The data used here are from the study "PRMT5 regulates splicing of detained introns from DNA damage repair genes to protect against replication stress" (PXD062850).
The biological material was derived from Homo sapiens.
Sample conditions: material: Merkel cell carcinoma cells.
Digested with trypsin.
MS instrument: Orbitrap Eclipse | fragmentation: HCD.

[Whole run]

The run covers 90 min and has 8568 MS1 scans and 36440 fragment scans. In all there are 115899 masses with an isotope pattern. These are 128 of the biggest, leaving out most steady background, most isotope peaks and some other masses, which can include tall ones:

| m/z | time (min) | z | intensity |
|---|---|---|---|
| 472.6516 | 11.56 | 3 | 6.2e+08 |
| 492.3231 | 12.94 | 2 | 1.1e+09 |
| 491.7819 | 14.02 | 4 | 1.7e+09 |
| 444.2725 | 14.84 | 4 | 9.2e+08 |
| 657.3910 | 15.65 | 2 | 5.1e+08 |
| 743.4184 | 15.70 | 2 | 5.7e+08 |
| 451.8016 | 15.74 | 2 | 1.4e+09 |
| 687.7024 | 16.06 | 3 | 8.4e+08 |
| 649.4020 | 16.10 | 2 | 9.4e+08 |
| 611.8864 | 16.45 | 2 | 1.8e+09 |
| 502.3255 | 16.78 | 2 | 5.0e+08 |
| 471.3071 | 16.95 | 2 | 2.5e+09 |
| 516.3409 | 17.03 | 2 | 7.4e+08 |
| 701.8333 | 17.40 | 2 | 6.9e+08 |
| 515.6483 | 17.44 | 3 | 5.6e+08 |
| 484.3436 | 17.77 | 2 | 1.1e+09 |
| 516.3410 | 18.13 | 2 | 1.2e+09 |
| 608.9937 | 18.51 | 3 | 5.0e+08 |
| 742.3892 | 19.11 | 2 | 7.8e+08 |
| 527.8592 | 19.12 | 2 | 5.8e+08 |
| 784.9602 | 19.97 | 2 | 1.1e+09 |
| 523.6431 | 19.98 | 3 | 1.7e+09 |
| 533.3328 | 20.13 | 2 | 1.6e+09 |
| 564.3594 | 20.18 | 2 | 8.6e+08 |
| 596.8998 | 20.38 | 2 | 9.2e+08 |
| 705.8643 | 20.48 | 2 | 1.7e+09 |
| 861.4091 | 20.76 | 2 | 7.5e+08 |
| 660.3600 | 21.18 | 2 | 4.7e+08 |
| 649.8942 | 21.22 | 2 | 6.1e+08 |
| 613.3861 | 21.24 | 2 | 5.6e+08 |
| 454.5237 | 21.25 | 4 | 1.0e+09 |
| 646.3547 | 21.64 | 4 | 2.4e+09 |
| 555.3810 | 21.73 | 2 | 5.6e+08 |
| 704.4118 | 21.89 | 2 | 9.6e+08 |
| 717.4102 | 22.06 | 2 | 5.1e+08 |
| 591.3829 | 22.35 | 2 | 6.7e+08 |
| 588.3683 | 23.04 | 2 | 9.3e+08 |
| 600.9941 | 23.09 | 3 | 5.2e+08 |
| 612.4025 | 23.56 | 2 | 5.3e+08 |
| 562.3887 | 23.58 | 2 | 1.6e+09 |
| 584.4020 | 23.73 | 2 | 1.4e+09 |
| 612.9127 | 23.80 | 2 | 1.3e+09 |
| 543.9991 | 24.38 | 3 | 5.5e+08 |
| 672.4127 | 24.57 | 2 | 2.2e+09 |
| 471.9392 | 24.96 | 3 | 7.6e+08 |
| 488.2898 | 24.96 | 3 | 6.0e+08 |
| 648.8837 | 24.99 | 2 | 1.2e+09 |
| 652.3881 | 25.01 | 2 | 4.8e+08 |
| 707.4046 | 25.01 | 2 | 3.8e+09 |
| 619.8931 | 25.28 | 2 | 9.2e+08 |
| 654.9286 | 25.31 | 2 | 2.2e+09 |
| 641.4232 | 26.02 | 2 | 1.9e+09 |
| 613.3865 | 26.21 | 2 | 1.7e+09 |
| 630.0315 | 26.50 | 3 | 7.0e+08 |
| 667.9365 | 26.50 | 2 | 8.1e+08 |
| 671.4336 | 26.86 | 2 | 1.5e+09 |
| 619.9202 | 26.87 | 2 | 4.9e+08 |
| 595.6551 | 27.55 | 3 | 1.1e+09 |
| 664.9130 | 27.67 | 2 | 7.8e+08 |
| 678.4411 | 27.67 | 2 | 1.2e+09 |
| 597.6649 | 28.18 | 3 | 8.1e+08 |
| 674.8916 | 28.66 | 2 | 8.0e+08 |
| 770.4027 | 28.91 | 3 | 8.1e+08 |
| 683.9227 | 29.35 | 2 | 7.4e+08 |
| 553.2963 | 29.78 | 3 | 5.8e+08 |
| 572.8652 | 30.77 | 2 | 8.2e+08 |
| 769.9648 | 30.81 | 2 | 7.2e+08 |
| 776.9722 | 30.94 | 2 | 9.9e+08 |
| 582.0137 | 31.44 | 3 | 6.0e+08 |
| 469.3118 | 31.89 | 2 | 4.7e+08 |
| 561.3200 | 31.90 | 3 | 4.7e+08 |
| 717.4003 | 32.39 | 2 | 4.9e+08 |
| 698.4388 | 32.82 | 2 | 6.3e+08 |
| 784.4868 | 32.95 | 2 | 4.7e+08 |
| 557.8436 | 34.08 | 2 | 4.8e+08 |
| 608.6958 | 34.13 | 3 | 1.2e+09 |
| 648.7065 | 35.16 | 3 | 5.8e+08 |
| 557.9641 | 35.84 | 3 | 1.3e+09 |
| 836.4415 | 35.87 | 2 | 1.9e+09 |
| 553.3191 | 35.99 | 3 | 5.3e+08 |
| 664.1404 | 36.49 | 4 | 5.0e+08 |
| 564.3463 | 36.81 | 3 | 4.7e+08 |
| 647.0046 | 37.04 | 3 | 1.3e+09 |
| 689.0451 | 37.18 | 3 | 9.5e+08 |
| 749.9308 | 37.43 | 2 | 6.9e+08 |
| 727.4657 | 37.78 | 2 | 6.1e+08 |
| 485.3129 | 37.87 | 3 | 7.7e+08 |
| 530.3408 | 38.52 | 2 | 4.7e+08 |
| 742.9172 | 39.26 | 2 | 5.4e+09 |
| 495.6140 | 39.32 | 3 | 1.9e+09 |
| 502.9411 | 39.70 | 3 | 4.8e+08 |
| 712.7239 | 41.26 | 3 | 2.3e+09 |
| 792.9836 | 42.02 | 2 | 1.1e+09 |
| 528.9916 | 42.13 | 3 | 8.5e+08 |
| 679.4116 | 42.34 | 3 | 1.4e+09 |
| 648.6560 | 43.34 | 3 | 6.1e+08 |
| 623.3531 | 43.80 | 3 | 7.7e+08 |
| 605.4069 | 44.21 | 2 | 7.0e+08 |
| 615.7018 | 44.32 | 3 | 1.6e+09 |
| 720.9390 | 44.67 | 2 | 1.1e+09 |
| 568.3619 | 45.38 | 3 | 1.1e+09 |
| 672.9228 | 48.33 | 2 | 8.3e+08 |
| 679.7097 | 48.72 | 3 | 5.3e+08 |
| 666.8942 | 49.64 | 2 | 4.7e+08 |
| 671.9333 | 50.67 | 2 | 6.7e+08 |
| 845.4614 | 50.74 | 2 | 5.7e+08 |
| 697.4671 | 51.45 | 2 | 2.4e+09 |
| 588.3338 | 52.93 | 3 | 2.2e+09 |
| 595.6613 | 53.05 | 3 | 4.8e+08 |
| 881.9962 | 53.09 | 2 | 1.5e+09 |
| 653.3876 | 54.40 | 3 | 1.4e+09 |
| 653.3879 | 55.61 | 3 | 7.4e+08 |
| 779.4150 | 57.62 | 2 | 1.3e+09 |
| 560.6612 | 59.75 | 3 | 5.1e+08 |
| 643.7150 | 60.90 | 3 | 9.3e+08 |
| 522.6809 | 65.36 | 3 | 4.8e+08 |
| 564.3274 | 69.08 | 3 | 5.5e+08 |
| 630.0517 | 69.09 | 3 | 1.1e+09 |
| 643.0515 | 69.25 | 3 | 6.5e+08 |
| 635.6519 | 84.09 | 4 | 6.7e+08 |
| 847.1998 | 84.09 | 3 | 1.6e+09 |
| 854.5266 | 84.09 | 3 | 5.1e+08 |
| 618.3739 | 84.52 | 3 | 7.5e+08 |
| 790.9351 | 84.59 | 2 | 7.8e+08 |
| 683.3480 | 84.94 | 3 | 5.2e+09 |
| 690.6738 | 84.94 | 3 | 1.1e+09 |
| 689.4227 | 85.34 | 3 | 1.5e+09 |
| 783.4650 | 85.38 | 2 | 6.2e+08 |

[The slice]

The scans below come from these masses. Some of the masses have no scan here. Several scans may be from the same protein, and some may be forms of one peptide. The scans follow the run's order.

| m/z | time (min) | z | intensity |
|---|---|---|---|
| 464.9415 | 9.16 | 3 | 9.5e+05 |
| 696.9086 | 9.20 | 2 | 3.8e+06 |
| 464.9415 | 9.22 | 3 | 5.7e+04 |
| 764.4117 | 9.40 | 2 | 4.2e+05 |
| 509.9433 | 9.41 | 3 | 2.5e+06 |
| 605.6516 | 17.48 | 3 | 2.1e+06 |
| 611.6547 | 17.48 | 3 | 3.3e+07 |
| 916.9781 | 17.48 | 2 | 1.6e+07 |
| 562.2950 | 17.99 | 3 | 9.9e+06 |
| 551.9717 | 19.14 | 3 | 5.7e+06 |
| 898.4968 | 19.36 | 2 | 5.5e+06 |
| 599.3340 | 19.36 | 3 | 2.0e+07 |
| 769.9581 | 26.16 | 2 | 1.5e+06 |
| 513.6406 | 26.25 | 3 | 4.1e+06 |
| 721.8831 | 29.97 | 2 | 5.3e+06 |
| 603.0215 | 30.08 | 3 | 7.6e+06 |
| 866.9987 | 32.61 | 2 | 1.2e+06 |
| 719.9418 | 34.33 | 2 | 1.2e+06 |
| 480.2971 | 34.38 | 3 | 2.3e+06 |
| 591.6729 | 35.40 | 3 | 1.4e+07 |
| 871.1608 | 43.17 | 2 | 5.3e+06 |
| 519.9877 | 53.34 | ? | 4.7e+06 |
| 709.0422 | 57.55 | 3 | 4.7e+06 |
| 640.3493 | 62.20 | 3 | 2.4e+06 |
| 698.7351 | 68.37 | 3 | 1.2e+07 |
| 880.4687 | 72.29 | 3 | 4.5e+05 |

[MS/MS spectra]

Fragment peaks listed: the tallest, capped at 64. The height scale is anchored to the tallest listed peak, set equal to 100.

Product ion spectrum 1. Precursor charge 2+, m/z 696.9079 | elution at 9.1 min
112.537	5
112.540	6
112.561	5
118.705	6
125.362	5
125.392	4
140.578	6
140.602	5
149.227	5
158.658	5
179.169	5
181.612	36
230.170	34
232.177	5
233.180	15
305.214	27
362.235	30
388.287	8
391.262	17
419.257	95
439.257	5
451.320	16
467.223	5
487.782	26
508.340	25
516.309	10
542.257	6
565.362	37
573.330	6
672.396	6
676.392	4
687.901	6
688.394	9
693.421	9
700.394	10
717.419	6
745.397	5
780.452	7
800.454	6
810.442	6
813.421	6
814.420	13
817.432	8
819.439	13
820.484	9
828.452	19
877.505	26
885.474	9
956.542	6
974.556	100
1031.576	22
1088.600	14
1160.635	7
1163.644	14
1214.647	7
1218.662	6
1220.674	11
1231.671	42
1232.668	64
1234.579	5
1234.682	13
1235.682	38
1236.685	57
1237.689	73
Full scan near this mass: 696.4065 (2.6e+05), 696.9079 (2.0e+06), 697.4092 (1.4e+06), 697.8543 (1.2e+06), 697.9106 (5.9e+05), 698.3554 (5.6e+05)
Identified fragments: 451.320 -> y1+, 508.340 -> y2+, 565.362 -> y3+, 693.421 -> y4+, 780.452 -> y5+, 877.505 -> y6+, 439.257 -> y6++, 974.556 -> y7+, 487.782 -> y7++, 1031.576 -> y8+, 362.235 -> b1+, 419.257 -> b2+, 516.309 -> b3+, 700.394 -> b5+, 828.452 -> b6+, 885.474 -> b7+, 676.392 -> y4-NH3+, 956.542 -> y7-H2O+, 810.442 -> b6-H2O+, 391.262 -> a2+, 672.396 -> a5+, 800.454 -> a6+, 687.901 -> p-H2O++, 688.394 -> p-NH3++, 467.223 -> internal PPSQG, 305.214 -> tag ion
Assignment: [TMTpro]-GGPPSQGGK[TMTpro] (0.99)
Source protein: Ribosome biogenesis regulatory protein homolog (RRS1, Q15050)

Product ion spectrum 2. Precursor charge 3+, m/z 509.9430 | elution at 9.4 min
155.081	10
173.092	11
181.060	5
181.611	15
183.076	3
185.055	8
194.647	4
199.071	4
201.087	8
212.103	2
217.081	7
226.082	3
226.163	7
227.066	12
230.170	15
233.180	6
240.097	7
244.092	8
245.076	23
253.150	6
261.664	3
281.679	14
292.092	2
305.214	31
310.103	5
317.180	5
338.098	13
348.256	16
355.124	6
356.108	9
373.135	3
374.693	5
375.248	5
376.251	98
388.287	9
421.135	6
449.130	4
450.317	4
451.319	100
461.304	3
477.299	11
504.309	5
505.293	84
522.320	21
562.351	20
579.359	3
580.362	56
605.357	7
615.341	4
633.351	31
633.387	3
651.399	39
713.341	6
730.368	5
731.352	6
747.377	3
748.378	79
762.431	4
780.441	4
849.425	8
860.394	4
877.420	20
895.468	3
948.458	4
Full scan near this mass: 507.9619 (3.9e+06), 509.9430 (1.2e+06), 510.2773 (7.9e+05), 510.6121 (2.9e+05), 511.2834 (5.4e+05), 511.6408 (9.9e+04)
Identified fragments: 451.319 -> y1+, 226.163 -> y1++, 580.362 -> y2+, 651.399 -> y3+, 780.441 -> y4+, 895.468 -> y5+, 376.251 -> b1+, 505.293 -> b2+, 633.351 -> b3+, 748.378 -> b4+, 877.420 -> b5+, 948.458 -> b6+, 562.351 -> y2-H2O+, 281.679 -> y2-H2O++, 633.387 -> y3-H2O+, 762.431 -> y4-H2O+, 615.341 -> b3-H2O+, 730.368 -> b4-H2O+, 731.352 -> b4-NH3+, 860.394 -> b5-NH3+, 348.256 -> a1+, 477.299 -> a2+, 605.357 -> a3+, 849.425 -> a5+, 173.092 -> internal EA-CO, 183.076 -> internal EA-H2O, 201.087 -> internal EA, 217.081 -> internal DE-CO, 227.066 -> internal DE-H2O, 244.092 -> internal QD, 245.076 -> internal DE, 355.124 -> internal EQD-H2O, 373.135 -> internal EQD, 305.214 -> tag ion
Assignment: [TMTpro]-AEQDEAEK[TMTpro] (0.99)
Source protein: Ribosome biogenesis regulatory protein homolog (RRS1, Q15050)

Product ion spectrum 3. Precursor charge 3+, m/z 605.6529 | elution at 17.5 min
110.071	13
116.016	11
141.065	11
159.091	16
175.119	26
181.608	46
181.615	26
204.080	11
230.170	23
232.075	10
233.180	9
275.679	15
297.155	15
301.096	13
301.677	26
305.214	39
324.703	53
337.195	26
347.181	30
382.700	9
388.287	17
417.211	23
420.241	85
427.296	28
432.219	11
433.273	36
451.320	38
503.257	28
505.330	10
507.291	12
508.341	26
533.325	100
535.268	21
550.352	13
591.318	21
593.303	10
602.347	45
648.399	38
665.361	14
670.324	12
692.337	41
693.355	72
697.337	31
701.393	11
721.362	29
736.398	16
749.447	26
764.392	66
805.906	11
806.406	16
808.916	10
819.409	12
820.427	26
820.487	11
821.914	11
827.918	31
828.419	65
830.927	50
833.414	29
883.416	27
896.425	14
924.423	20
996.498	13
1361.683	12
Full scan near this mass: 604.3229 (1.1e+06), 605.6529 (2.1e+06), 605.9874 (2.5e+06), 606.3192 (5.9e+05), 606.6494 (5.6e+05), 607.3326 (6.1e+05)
Identified fragments: 451.320 -> y1+, 508.341 -> y2+, 648.399 -> y4+, 324.703 -> y4++, 749.447 -> y5+, 820.487 -> y6+, 420.241 -> b1+, 533.325 -> b2+, 693.355 -> b3+, 764.392 -> b4+, 924.423 -> b5+, 505.330 -> a2+, 665.361 -> a3+, 736.398 -> a4+, 896.425 -> a5+, 305.214 -> tag ion
Assignment: [TMTpro]-DIC[Carbamidomethyl]AC[Carbamidomethyl]AATGT[Dehydrated]GK[TMTpro] (0.85)
Source protein: Probable ATP-dependent RNA helicase DDX27 (DDX27, Q96GQ7)

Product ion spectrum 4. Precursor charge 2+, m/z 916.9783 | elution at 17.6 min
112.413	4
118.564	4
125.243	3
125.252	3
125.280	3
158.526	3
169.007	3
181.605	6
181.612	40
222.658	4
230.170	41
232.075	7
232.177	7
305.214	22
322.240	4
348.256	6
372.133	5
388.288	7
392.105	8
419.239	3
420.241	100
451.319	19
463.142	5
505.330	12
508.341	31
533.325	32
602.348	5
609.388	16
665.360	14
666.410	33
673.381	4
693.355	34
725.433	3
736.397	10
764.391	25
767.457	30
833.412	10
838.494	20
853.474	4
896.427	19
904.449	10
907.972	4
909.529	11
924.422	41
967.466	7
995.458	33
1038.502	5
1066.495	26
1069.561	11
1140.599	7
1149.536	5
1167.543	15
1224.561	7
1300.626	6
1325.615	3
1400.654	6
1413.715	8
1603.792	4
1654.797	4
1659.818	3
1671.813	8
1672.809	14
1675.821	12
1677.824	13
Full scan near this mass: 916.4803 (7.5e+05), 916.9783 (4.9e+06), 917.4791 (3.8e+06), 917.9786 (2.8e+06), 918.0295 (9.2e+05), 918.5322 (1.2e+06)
Relative to scan 3, this peptide measures about 18.01 Da heavier. The peaks in common include that scan's b1+, b2+, b3+, b4+, b5+, y1+ and y2+. Shifted by that mass: that scan's y4+ to 666.410, y5+ to 767.457, y6+ to 838.494.
Identified fragments: 451.319 -> y1+, 508.341 -> y2+, 609.388 -> y3+, 666.410 -> y4+, 767.457 -> y5+, 838.494 -> y6+, 909.529 -> y7+, 1069.561 -> y8+, 1140.599 -> y9+, 1300.626 -> y10+, 1413.715 -> y11+, 420.241 -> b1+, 533.325 -> b2+, 693.355 -> b3+, 764.391 -> b4+, 924.422 -> b5+, 995.458 -> b6+, 1066.495 -> b7+, 1167.543 -> b8+, 1224.561 -> b9+, 1325.615 -> b10+, 1149.536 -> b8-H2O+, 505.330 -> a2+, 665.360 -> a3+, 736.397 -> a4+, 896.427 -> a5+, 967.466 -> a6+, 1038.502 -> a7+, 907.972 -> p-H2O++, 232.075 -> internal C[Carbamidomethyl]A, 392.105 -> internal C[Carbamidomethyl]AC[Carbamidomethyl], 463.142 -> internal C[Carbamidomethyl]AC[Carbamidomethyl]A, 305.214 -> tag ion
Assignment: [TMTpro]-DIC[Carbamidomethyl]AC[Carbamidomethyl]AATGTGK[TMTpro] (0.99)
Source protein: Probable ATP-dependent RNA helicase DDX27 (DDX27, Q96GQ7)

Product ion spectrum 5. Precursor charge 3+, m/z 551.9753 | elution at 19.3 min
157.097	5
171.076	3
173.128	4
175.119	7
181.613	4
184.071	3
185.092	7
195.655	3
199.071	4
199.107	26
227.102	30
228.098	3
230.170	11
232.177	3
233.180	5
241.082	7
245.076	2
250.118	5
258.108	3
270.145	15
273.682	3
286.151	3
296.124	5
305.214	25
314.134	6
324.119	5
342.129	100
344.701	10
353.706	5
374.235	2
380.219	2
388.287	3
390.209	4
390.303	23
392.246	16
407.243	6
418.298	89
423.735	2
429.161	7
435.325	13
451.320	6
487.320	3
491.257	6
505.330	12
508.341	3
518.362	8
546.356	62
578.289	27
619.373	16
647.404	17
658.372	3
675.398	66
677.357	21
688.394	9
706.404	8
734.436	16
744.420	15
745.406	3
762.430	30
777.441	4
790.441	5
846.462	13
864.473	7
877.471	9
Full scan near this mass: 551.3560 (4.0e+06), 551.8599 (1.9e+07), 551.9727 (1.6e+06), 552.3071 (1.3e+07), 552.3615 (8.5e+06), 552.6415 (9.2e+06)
Identified fragments: 175.119 -> y1+, 390.209 -> y3+, 491.257 -> y4+, 578.289 -> y5+, 677.357 -> y6+, 790.441 -> y7+, 877.471 -> y8+, 392.246 -> b1+, 505.330 -> b2+, 619.373 -> b3+, 706.404 -> b4+, 777.441 -> b5+, 864.473 -> b6+, 286.151 -> y2-NH3+, 487.320 -> b2-H2O+, 688.394 -> b4-H2O+, 846.462 -> b6-H2O+, 305.214 -> tag ion
Assignment: [TMTpro]-SINSASLVSTSQR (0.99)
Source protein: Zinc finger protein 845 (ZNF845, Q96IR2)

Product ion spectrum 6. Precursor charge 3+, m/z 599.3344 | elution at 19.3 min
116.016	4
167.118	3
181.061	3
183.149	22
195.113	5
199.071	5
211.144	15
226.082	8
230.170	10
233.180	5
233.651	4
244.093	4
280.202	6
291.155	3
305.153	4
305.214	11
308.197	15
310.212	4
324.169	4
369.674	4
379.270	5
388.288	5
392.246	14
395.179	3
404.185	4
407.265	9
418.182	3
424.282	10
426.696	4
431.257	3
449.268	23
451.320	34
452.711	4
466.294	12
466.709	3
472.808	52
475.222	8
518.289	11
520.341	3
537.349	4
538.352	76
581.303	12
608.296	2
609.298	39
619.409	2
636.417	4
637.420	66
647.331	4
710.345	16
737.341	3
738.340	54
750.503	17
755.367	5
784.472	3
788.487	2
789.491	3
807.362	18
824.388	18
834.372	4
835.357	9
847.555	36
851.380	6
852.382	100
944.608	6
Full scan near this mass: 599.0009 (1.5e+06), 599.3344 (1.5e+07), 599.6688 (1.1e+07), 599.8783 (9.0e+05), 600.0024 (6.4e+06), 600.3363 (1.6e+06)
Identified fragments: 451.320 -> y1+, 538.352 -> y2+, 637.420 -> y3+, 750.503 -> y4+, 847.555 -> y5+, 424.282 -> y5++, 944.608 -> y6+, 472.808 -> y6++, 392.246 -> b1+, 449.268 -> b2+, 609.298 -> b3+, 738.340 -> b4+, 852.382 -> b5+, 520.341 -> y2-H2O+, 619.409 -> y3-H2O+, 431.257 -> b2-H2O+, 834.372 -> b5-H2O+, 835.357 -> b5-NH3+, 581.303 -> a3+, 710.345 -> a4+, 824.388 -> a5+, 167.118 -> internal PP-CO, 183.149 -> internal PI-CO, 195.113 -> internal PP, 211.144 -> internal PI, 226.082 -> internal EN-H2O, 244.093 -> internal EN, 308.197 -> internal PPI, 310.212 -> internal PIV, 407.265 -> internal PPIV, 305.214 -> tag ion
Assignment: [TMTpro]-SGC[Carbamidomethyl]ENPPIVSK[TMTpro] (0.99)
Source protein: TOX high mobility group box family member 4 (TOX4, O94842)

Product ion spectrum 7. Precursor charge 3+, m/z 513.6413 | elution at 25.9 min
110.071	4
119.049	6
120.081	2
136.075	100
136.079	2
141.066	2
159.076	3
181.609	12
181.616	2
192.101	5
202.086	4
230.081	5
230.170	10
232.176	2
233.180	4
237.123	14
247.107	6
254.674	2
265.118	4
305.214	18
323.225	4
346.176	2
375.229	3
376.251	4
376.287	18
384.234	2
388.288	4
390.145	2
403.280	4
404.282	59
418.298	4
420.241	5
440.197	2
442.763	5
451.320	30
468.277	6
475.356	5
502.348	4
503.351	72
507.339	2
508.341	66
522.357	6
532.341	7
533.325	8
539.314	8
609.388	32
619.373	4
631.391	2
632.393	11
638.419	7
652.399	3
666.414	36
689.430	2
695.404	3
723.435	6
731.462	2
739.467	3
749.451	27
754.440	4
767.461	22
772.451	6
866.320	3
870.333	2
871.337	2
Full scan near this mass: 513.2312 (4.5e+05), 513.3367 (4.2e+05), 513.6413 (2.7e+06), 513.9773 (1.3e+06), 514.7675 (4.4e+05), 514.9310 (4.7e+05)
Identified fragments: 451.320 -> y1+, 508.341 -> y2+, 254.674 -> y2++, 609.388 -> y3+, 772.451 -> y4+, 404.282 -> b1+, 503.351 -> b2+, 666.414 -> b3+, 767.461 -> b4+, 754.440 -> y4-H2O+, 749.451 -> b4-H2O+, 376.287 -> a1+, 475.356 -> a2+, 638.419 -> a3+, 739.467 -> a4+, 141.066 -> internal TG-H2O, 159.076 -> internal TG, 237.123 -> internal YT-CO, 247.107 -> internal YT-H2O, 265.118 -> internal YT, 136.075 -> imm Y, 305.214 -> tag ion
Assignment: [TMTpro]-VVYTYTGK[TMTpro] (0.99)
Source protein: Cleavage and polyadenylation specificity factor subunit 6 (CPSF6, Q16630)

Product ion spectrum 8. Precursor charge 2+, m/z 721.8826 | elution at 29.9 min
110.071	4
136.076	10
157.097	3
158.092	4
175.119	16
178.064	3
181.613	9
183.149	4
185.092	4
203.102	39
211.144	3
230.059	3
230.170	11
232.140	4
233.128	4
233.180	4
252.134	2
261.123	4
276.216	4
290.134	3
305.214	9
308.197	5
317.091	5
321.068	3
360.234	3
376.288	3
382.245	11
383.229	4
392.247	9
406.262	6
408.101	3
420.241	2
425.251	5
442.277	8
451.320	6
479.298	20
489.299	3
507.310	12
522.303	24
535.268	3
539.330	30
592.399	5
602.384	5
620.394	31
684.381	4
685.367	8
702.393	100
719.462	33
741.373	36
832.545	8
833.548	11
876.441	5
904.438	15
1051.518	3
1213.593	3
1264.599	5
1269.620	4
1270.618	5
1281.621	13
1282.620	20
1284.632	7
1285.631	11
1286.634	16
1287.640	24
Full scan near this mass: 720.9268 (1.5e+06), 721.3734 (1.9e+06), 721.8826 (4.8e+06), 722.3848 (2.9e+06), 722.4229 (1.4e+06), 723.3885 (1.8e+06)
Identified fragments: 175.119 -> y1+, 232.140 -> y2+, 442.277 -> y4+, 539.330 -> y5+, 702.393 -> y6+, 1051.518 -> y9+, 392.247 -> b1+, 741.373 -> b4+, 904.438 -> b5+, 158.092 -> y1-NH3+, 425.251 -> y4-NH3+, 522.303 -> y5-NH3+, 685.367 -> y6-NH3+, 876.441 -> a5+, 308.197 -> internal PPL, 136.076 -> imm Y, 305.214 -> tag ion
Assignment: [TMTpro]-SFSDYPPLGR (0.98)
Source protein: Elongation factor 1-alpha 1 (EEF1A1, P68104) (or a close relative)

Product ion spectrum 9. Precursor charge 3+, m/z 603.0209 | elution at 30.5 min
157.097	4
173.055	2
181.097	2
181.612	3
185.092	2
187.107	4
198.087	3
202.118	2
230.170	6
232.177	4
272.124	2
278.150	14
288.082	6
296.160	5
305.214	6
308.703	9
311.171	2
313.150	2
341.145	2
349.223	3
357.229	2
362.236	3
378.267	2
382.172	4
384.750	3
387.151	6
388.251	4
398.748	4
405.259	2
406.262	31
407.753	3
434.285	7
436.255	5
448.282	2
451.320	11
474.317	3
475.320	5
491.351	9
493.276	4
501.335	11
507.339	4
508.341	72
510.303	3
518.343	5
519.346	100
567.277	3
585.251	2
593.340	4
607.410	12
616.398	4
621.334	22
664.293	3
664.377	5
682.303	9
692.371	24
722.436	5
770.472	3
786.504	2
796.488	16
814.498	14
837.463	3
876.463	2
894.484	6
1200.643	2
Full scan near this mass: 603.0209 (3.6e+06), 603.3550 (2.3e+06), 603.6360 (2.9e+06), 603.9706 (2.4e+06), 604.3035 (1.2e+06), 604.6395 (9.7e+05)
Identified fragments: 451.320 -> y1+, 508.341 -> y2+, 607.410 -> y3+, 722.436 -> y4+, 837.463 -> y5+, 894.484 -> y6+, 406.262 -> b1+, 519.346 -> b2+, 616.398 -> b3+, 814.498 -> b5+, 1200.643 -> b9+, 501.335 -> b2-H2O+, 796.488 -> b5-H2O+, 378.267 -> a1+, 491.351 -> a2+, 786.504 -> a5+, 157.097 -> internal VG, 173.055 -> internal GD, 272.124 -> internal VGD, 278.150 -> internal PPT-H2O, 288.082 -> internal GDD, 296.160 -> internal PPT, 387.151 -> internal VGDD, 567.277 -> internal PPTVGD, 585.251 -> internal PTVGDD, 305.214 -> tag ion
Assignment: [TMTpro]-TLPPTVGDDVGK[TMTpro] (0.99)
Source protein: Cleavage and polyadenylation specificity factor subunit 6 (CPSF6, Q16630)

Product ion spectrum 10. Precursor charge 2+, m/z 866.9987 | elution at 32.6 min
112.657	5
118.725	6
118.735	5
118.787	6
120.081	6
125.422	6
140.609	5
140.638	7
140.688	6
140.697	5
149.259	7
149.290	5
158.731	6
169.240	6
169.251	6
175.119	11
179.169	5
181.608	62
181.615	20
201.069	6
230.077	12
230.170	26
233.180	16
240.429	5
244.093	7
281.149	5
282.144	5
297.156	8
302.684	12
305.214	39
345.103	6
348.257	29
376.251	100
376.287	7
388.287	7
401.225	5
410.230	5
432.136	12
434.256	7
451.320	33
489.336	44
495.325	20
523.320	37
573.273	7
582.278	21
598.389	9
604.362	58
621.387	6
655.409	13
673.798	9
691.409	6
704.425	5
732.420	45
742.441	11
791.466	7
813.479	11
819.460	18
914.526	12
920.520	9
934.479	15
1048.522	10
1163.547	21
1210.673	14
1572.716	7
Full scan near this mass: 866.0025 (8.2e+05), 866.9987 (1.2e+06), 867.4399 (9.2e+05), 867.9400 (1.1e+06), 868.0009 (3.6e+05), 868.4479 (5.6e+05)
Identified fragments: 451.320 -> y1+, 598.389 -> y2+, 655.409 -> y3+, 742.441 -> y4+, 813.479 -> y5+, 914.526 -> y6+, 1210.673 -> y9+, 376.251 -> b1+, 523.320 -> b2+, 691.409 -> b4+, 920.520 -> b6+, 348.257 -> a1+, 495.325 -> a2+, 297.156 -> internal PAQ, 120.081 -> imm F, 305.214 -> tag ion
Assignment: [TMTpro]-AFPAQTASGFK[TMTpro] (0.99)
Source protein: BAR/IMD domain-containing adapter protein 2 (BAIAP2, Q9UQB8)

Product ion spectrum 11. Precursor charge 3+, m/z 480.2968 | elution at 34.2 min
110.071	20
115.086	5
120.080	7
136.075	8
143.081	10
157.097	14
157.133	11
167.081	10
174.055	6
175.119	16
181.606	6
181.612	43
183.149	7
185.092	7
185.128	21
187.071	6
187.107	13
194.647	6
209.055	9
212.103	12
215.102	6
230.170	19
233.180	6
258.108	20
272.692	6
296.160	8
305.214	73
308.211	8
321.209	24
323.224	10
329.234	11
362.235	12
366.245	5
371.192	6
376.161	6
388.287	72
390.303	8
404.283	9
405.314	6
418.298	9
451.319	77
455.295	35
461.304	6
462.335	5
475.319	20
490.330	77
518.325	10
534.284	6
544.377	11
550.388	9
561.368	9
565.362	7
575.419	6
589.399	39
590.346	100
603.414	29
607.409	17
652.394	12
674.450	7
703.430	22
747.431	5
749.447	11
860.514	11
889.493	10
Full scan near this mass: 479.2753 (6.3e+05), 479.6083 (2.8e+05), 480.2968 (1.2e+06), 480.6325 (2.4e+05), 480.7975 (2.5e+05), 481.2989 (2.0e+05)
Identified fragments: 451.319 -> y1+, 550.388 -> y2+, 607.409 -> y3+, 362.235 -> b1+, 475.319 -> b2+, 590.346 -> b3+, 703.430 -> b4+, 889.493 -> b6+, 589.399 -> y3-H2O+, 305.214 -> tag ion
Assignment: [TMTpro]-GLDIEGVK[TMTpro] (0.99)
Source protein: Probable ATP-dependent RNA helicase DDX27 (DDX27, Q96GQ7)

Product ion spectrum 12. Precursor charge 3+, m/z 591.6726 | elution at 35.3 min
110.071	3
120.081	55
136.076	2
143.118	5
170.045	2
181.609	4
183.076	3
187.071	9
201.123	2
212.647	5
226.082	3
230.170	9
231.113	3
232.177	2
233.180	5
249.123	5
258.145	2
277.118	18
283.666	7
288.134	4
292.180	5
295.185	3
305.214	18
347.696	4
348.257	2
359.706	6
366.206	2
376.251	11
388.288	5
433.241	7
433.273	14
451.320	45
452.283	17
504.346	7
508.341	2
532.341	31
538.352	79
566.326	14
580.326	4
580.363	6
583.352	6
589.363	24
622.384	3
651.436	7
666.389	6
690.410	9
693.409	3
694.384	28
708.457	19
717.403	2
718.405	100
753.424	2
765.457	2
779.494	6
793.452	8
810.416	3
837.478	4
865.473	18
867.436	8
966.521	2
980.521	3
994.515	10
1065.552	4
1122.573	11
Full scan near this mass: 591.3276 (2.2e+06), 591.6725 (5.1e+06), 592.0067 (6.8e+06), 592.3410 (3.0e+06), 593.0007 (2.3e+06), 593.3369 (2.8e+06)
Identified fragments: 451.320 -> y1+, 538.352 -> y2+, 651.436 -> y3+, 708.457 -> y4+, 779.494 -> y5+, 376.251 -> b1+, 433.273 -> b2+, 532.341 -> b3+, 589.363 -> b4+, 718.405 -> b5+, 865.473 -> b6+, 994.515 -> b7+, 1065.552 -> b8+, 1122.573 -> b9+, 348.257 -> a1+, 504.346 -> a3+, 690.410 -> a5+, 837.478 -> a6+, 966.521 -> a7+, 187.071 -> internal GE, 201.123 -> internal IS, 249.123 -> internal EF-CO, 258.145 -> internal GIS, 277.118 -> internal EF, 120.081 -> imm F, 305.214 -> tag ion
Assignment: [TMTpro]-AGVGEFEAGISK[TMTpro] (0.99)
Source protein: Elongation factor 1-alpha 1 (EEF1A1, P68104) (or a close relative)

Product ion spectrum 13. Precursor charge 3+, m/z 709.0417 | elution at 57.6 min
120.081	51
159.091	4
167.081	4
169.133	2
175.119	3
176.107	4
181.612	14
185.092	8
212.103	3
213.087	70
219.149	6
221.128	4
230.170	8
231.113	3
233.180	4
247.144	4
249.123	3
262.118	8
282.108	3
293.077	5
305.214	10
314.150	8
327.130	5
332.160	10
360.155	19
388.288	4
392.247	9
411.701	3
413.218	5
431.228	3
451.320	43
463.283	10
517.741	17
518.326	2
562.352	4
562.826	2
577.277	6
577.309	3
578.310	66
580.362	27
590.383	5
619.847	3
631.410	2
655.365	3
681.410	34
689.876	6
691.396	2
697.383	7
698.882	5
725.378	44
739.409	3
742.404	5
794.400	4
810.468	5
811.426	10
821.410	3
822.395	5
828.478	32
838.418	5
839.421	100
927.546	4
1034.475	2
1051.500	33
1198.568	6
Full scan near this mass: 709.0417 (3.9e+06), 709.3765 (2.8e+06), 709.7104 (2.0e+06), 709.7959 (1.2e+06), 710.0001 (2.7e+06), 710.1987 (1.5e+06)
Identified fragments: 451.320 -> y1+, 580.362 -> y2+, 681.410 -> y3+, 828.478 -> y4+, 927.546 -> y5+, 392.247 -> b1+, 463.283 -> b2+, 578.310 -> b3+, 725.378 -> b4+, 839.421 -> b5+, 1051.500 -> b7+, 1198.568 -> b8+, 562.352 -> y2-H2O+, 810.468 -> y4-H2O+, 821.410 -> b5-H2O+, 822.395 -> b5-NH3+, 1034.475 -> b7-NH3+, 697.383 -> a4+, 811.426 -> a5+, 185.092 -> internal PD-CO, 212.103 -> internal NP, 213.087 -> internal PD, 219.149 -> internal FV-CO, 221.128 -> internal FT-CO, 231.113 -> internal FT-H2O, 247.144 -> internal FV, 249.123 -> internal FT, 262.118 -> internal FN, 327.130 -> internal NPD, 360.155 -> internal PDF, 120.081 -> imm F, 305.214 -> tag ion
Assignment: [TMTpro]-SADFNPDFVFTEK[TMTpro] (0.99)
Source protein: Probable ATP-dependent RNA helicase DDX27 (DDX27, Q96GQ7)

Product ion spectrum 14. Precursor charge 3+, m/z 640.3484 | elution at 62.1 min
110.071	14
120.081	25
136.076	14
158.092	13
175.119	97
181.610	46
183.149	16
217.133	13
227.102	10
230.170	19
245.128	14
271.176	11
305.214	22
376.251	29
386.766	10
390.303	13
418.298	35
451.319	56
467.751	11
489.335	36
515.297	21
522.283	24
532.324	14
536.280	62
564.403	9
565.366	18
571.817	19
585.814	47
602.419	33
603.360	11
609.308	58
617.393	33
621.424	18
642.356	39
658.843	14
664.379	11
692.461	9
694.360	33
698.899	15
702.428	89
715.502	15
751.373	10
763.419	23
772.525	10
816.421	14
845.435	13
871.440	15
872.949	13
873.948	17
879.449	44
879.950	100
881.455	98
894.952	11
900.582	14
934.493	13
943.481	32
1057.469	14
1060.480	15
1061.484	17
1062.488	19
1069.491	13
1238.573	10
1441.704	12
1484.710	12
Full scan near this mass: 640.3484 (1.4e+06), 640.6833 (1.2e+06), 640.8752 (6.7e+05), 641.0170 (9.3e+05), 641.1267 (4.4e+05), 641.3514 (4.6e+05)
Identified fragments: 175.119 -> y1+, 532.324 -> y4+, 603.360 -> y5+, 702.428 -> y6+, 751.373 -> y13++, 418.298 -> b1+, 565.366 -> b2+, 158.092 -> y1-NH3+, 271.176 -> y2-NH3+, 515.297 -> y4-NH3+, 1238.573 -> y11-NH3+, 1484.710 -> y13-NH3+, 390.303 -> a1+, 120.081 -> imm F, 305.214 -> tag ion
Assignment: [TMTpro]-IFVNSNTDVAPFLR with a sodium ion in place of a proton (+21.982 Da) (unlocalised) (0.40)
Source protein: Probable ATP-dependent RNA helicase DDX27 (DDX27, Q96GQ7), if the peptide is right

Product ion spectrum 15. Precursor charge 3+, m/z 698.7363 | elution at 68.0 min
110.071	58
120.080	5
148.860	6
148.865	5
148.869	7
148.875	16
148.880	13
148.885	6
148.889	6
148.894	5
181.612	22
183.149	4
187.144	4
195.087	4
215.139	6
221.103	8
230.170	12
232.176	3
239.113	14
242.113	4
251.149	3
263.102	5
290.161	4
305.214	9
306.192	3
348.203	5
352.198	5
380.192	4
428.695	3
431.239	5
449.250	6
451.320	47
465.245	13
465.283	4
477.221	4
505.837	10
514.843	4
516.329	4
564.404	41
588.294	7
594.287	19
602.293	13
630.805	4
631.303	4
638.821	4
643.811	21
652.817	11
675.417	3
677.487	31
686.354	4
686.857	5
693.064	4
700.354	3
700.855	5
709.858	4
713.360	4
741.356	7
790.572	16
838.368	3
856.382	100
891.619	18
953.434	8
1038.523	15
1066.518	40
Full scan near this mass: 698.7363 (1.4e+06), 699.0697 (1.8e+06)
Identified fragments: 451.320 -> y1+, 564.404 -> y2+, 677.487 -> y3+, 790.572 -> y4+, 891.619 -> y5+, 514.843 -> y6++, 465.245 -> b1+, 594.287 -> b2+, 741.356 -> b3+, 856.382 -> b4+, 953.434 -> b5+, 1066.518 -> b6+, 602.293 -> b7++, 652.817 -> b8++, 505.837 -> y6-H2O++, 838.368 -> b4-H2O+, 643.811 -> b8-H2O++, 700.354 -> b9-H2O++, 713.360 -> a3+, 1038.523 -> a6+, 693.064 -> p-NH3+++, 187.144 -> internal TL-CO, 215.139 -> internal TL, 221.103 -> internal HT-H2O, 239.113 -> internal HT, 251.149 -> internal LH, 263.102 -> internal FD, 348.203 -> internal PLH, 352.198 -> internal LHT, 449.250 -> internal PLHT, 465.283 -> internal LHTL, 675.417 -> internal PLHTLL, 110.071 -> imm H, 120.080 -> imm F, 305.214 -> tag ion, 700.855 -> b9-H2O++ 13C
Assignment: [TMTpro]-C[Carbamidomethyl]EFDPLHTLLLK[TMTpro] (0.99)
Source protein: Cordon-bleu protein-like 1 (COBLL1, Q53SF7)

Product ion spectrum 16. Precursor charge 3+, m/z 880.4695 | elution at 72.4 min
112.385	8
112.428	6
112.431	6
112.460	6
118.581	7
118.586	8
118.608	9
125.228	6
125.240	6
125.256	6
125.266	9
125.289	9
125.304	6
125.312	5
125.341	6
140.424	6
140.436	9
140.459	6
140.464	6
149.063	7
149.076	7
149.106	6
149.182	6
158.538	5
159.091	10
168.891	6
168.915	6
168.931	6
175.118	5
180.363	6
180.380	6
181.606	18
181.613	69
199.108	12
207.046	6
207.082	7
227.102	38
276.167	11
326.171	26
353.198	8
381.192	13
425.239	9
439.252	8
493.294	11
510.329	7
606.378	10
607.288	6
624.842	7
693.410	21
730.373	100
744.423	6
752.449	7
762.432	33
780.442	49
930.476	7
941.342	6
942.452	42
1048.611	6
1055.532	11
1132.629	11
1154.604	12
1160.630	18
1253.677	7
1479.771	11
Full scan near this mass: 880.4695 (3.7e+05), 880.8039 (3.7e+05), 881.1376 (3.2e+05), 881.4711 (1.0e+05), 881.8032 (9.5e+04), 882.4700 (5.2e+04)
Identified fragments: 175.118 -> y1+, 276.167 -> y2+, 730.373 -> y6+, 942.452 -> y8+, 1055.532 -> y9+, 1154.604 -> y10+, 1253.677 -> y11+, 1479.771 -> y13+, 930.476 -> y16++, 493.294 -> b2+, 606.378 -> b3+, 693.410 -> b4+, 780.442 -> b5+, 1160.630 -> b8+, 762.432 -> b5-H2O+, 752.449 -> a5+, 1132.629 -> a8+, 199.108 -> internal PE-CO, 227.102 -> internal PE, 326.171 -> internal PEV, 381.192 -> internal PPW, 425.239 -> internal PEVV, 607.288 -> internal PPWPE, 159.091 -> imm W
Assignment: [TMTpro]-TSLSSPPWPEVVLPDPVEETR (0.99)
Source protein: Large ribosomal subunit protein bL21m (MRPL21, Q7Z2W9)

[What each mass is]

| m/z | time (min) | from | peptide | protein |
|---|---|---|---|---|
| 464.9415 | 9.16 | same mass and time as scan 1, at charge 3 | [TMTpro]-GGPPSQGGK[TMTpro] | RRS1 |
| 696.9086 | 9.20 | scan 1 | [TMTpro]-GGPPSQGGK[TMTpro] | RRS1 |
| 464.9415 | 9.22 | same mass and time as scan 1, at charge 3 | [TMTpro]-GGPPSQGGK[TMTpro] | RRS1 |
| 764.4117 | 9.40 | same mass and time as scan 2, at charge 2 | [TMTpro]-AEQDEAEK[TMTpro] | RRS1 |
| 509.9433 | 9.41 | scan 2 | [TMTpro]-AEQDEAEK[TMTpro] | RRS1 |
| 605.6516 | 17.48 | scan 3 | [TMTpro]-DIC[Carbamidomethyl]AC[Carbamidomethyl]AATGT[Dehydrated]GK[TMTpro] | DDX27 |
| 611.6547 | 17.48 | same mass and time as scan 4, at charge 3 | [TMTpro]-DIC[Carbamidomethyl]AC[Carbamidomethyl]AATGTGK[TMTpro] | DDX27 |
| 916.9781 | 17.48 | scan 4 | [TMTpro]-DIC[Carbamidomethyl]AC[Carbamidomethyl]AATGTGK[TMTpro] | DDX27 |
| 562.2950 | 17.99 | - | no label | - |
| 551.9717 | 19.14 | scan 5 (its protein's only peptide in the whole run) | [TMTpro]-SINSASLVSTSQR | ZNF845 (rests on one peptide) |
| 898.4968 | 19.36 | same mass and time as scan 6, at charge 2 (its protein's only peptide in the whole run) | [TMTpro]-SGC[Carbamidomethyl]ENPPIVSK[TMTpro] | TOX4 (rests on one peptide) |
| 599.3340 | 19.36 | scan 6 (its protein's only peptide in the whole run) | [TMTpro]-SGC[Carbamidomethyl]ENPPIVSK[TMTpro] | TOX4 (rests on one peptide) |
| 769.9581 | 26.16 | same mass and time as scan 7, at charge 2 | [TMTpro]-VVYTYTGK[TMTpro] | CPSF6 |
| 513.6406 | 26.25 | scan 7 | [TMTpro]-VVYTYTGK[TMTpro] | CPSF6 |
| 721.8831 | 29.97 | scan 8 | [TMTpro]-SFSDYPPLGR | EEF1A1 (or a close relative) |
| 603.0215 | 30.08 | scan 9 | [TMTpro]-TLPPTVGDDVGK[TMTpro] | CPSF6 |
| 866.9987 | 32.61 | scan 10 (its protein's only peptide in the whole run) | [TMTpro]-AFPAQTASGFK[TMTpro] | BAIAP2 (rests on one peptide) |
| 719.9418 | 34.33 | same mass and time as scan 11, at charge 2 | [TMTpro]-GLDIEGVK[TMTpro] | DDX27 |
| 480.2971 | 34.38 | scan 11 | [TMTpro]-GLDIEGVK[TMTpro] | DDX27 |
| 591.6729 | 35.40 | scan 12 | [TMTpro]-AGVGEFEAGISK[TMTpro] | EEF1A1 (or a close relative) |
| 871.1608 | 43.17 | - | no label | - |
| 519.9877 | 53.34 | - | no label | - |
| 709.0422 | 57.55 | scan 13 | [TMTpro]-SADFNPDFVFTEK[TMTpro] | DDX27 |
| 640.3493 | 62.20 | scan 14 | [TMTpro]-IFVNSNTDVAPFLR and a sodium ion in place of a proton (+21.982 Da), position not fixed by the fragments (only a guess) | DDX27, if the peptide is right |
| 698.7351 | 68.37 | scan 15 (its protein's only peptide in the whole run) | [TMTpro]-C[Carbamidomethyl]EFDPLHTLLLK[TMTpro] | COBLL1 (rests on one peptide) |
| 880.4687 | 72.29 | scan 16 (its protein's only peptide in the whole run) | [TMTpro]-TSLSSPPWPEVVLPDPVEETR | MRPL21 (rests on one peptide) |

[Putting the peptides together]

- Scans 1 and 2: 2 peptides of Ribosome biogenesis regulatory protein homolog (RRS1, Q15050). These scans cover residues 13-20 and 325-333 of its 365 residues.
- Scans 3, 4, 11 and 13: 3 peptides of Probable ATP-dependent RNA helicase DDX27 (DDX27, Q96GQ7). These scans cover residues 48-60, 226-237 and 495-502 of its 765 residues. Scan 14 may belong here too.
- Scans 7 and 9: 2 peptides of Cleavage and polyadenylation specificity factor subunit 6 (CPSF6, Q16630). These scans cover residues 55-66 and 72-79 of its 551 residues.
- Scans 8 and 12: 2 peptides of Elongation factor 1-alpha 1 (EEF1A1, P68104). These scans cover residues 118-129 and 414-423 of its 462 residues. Each could also come from a close relative.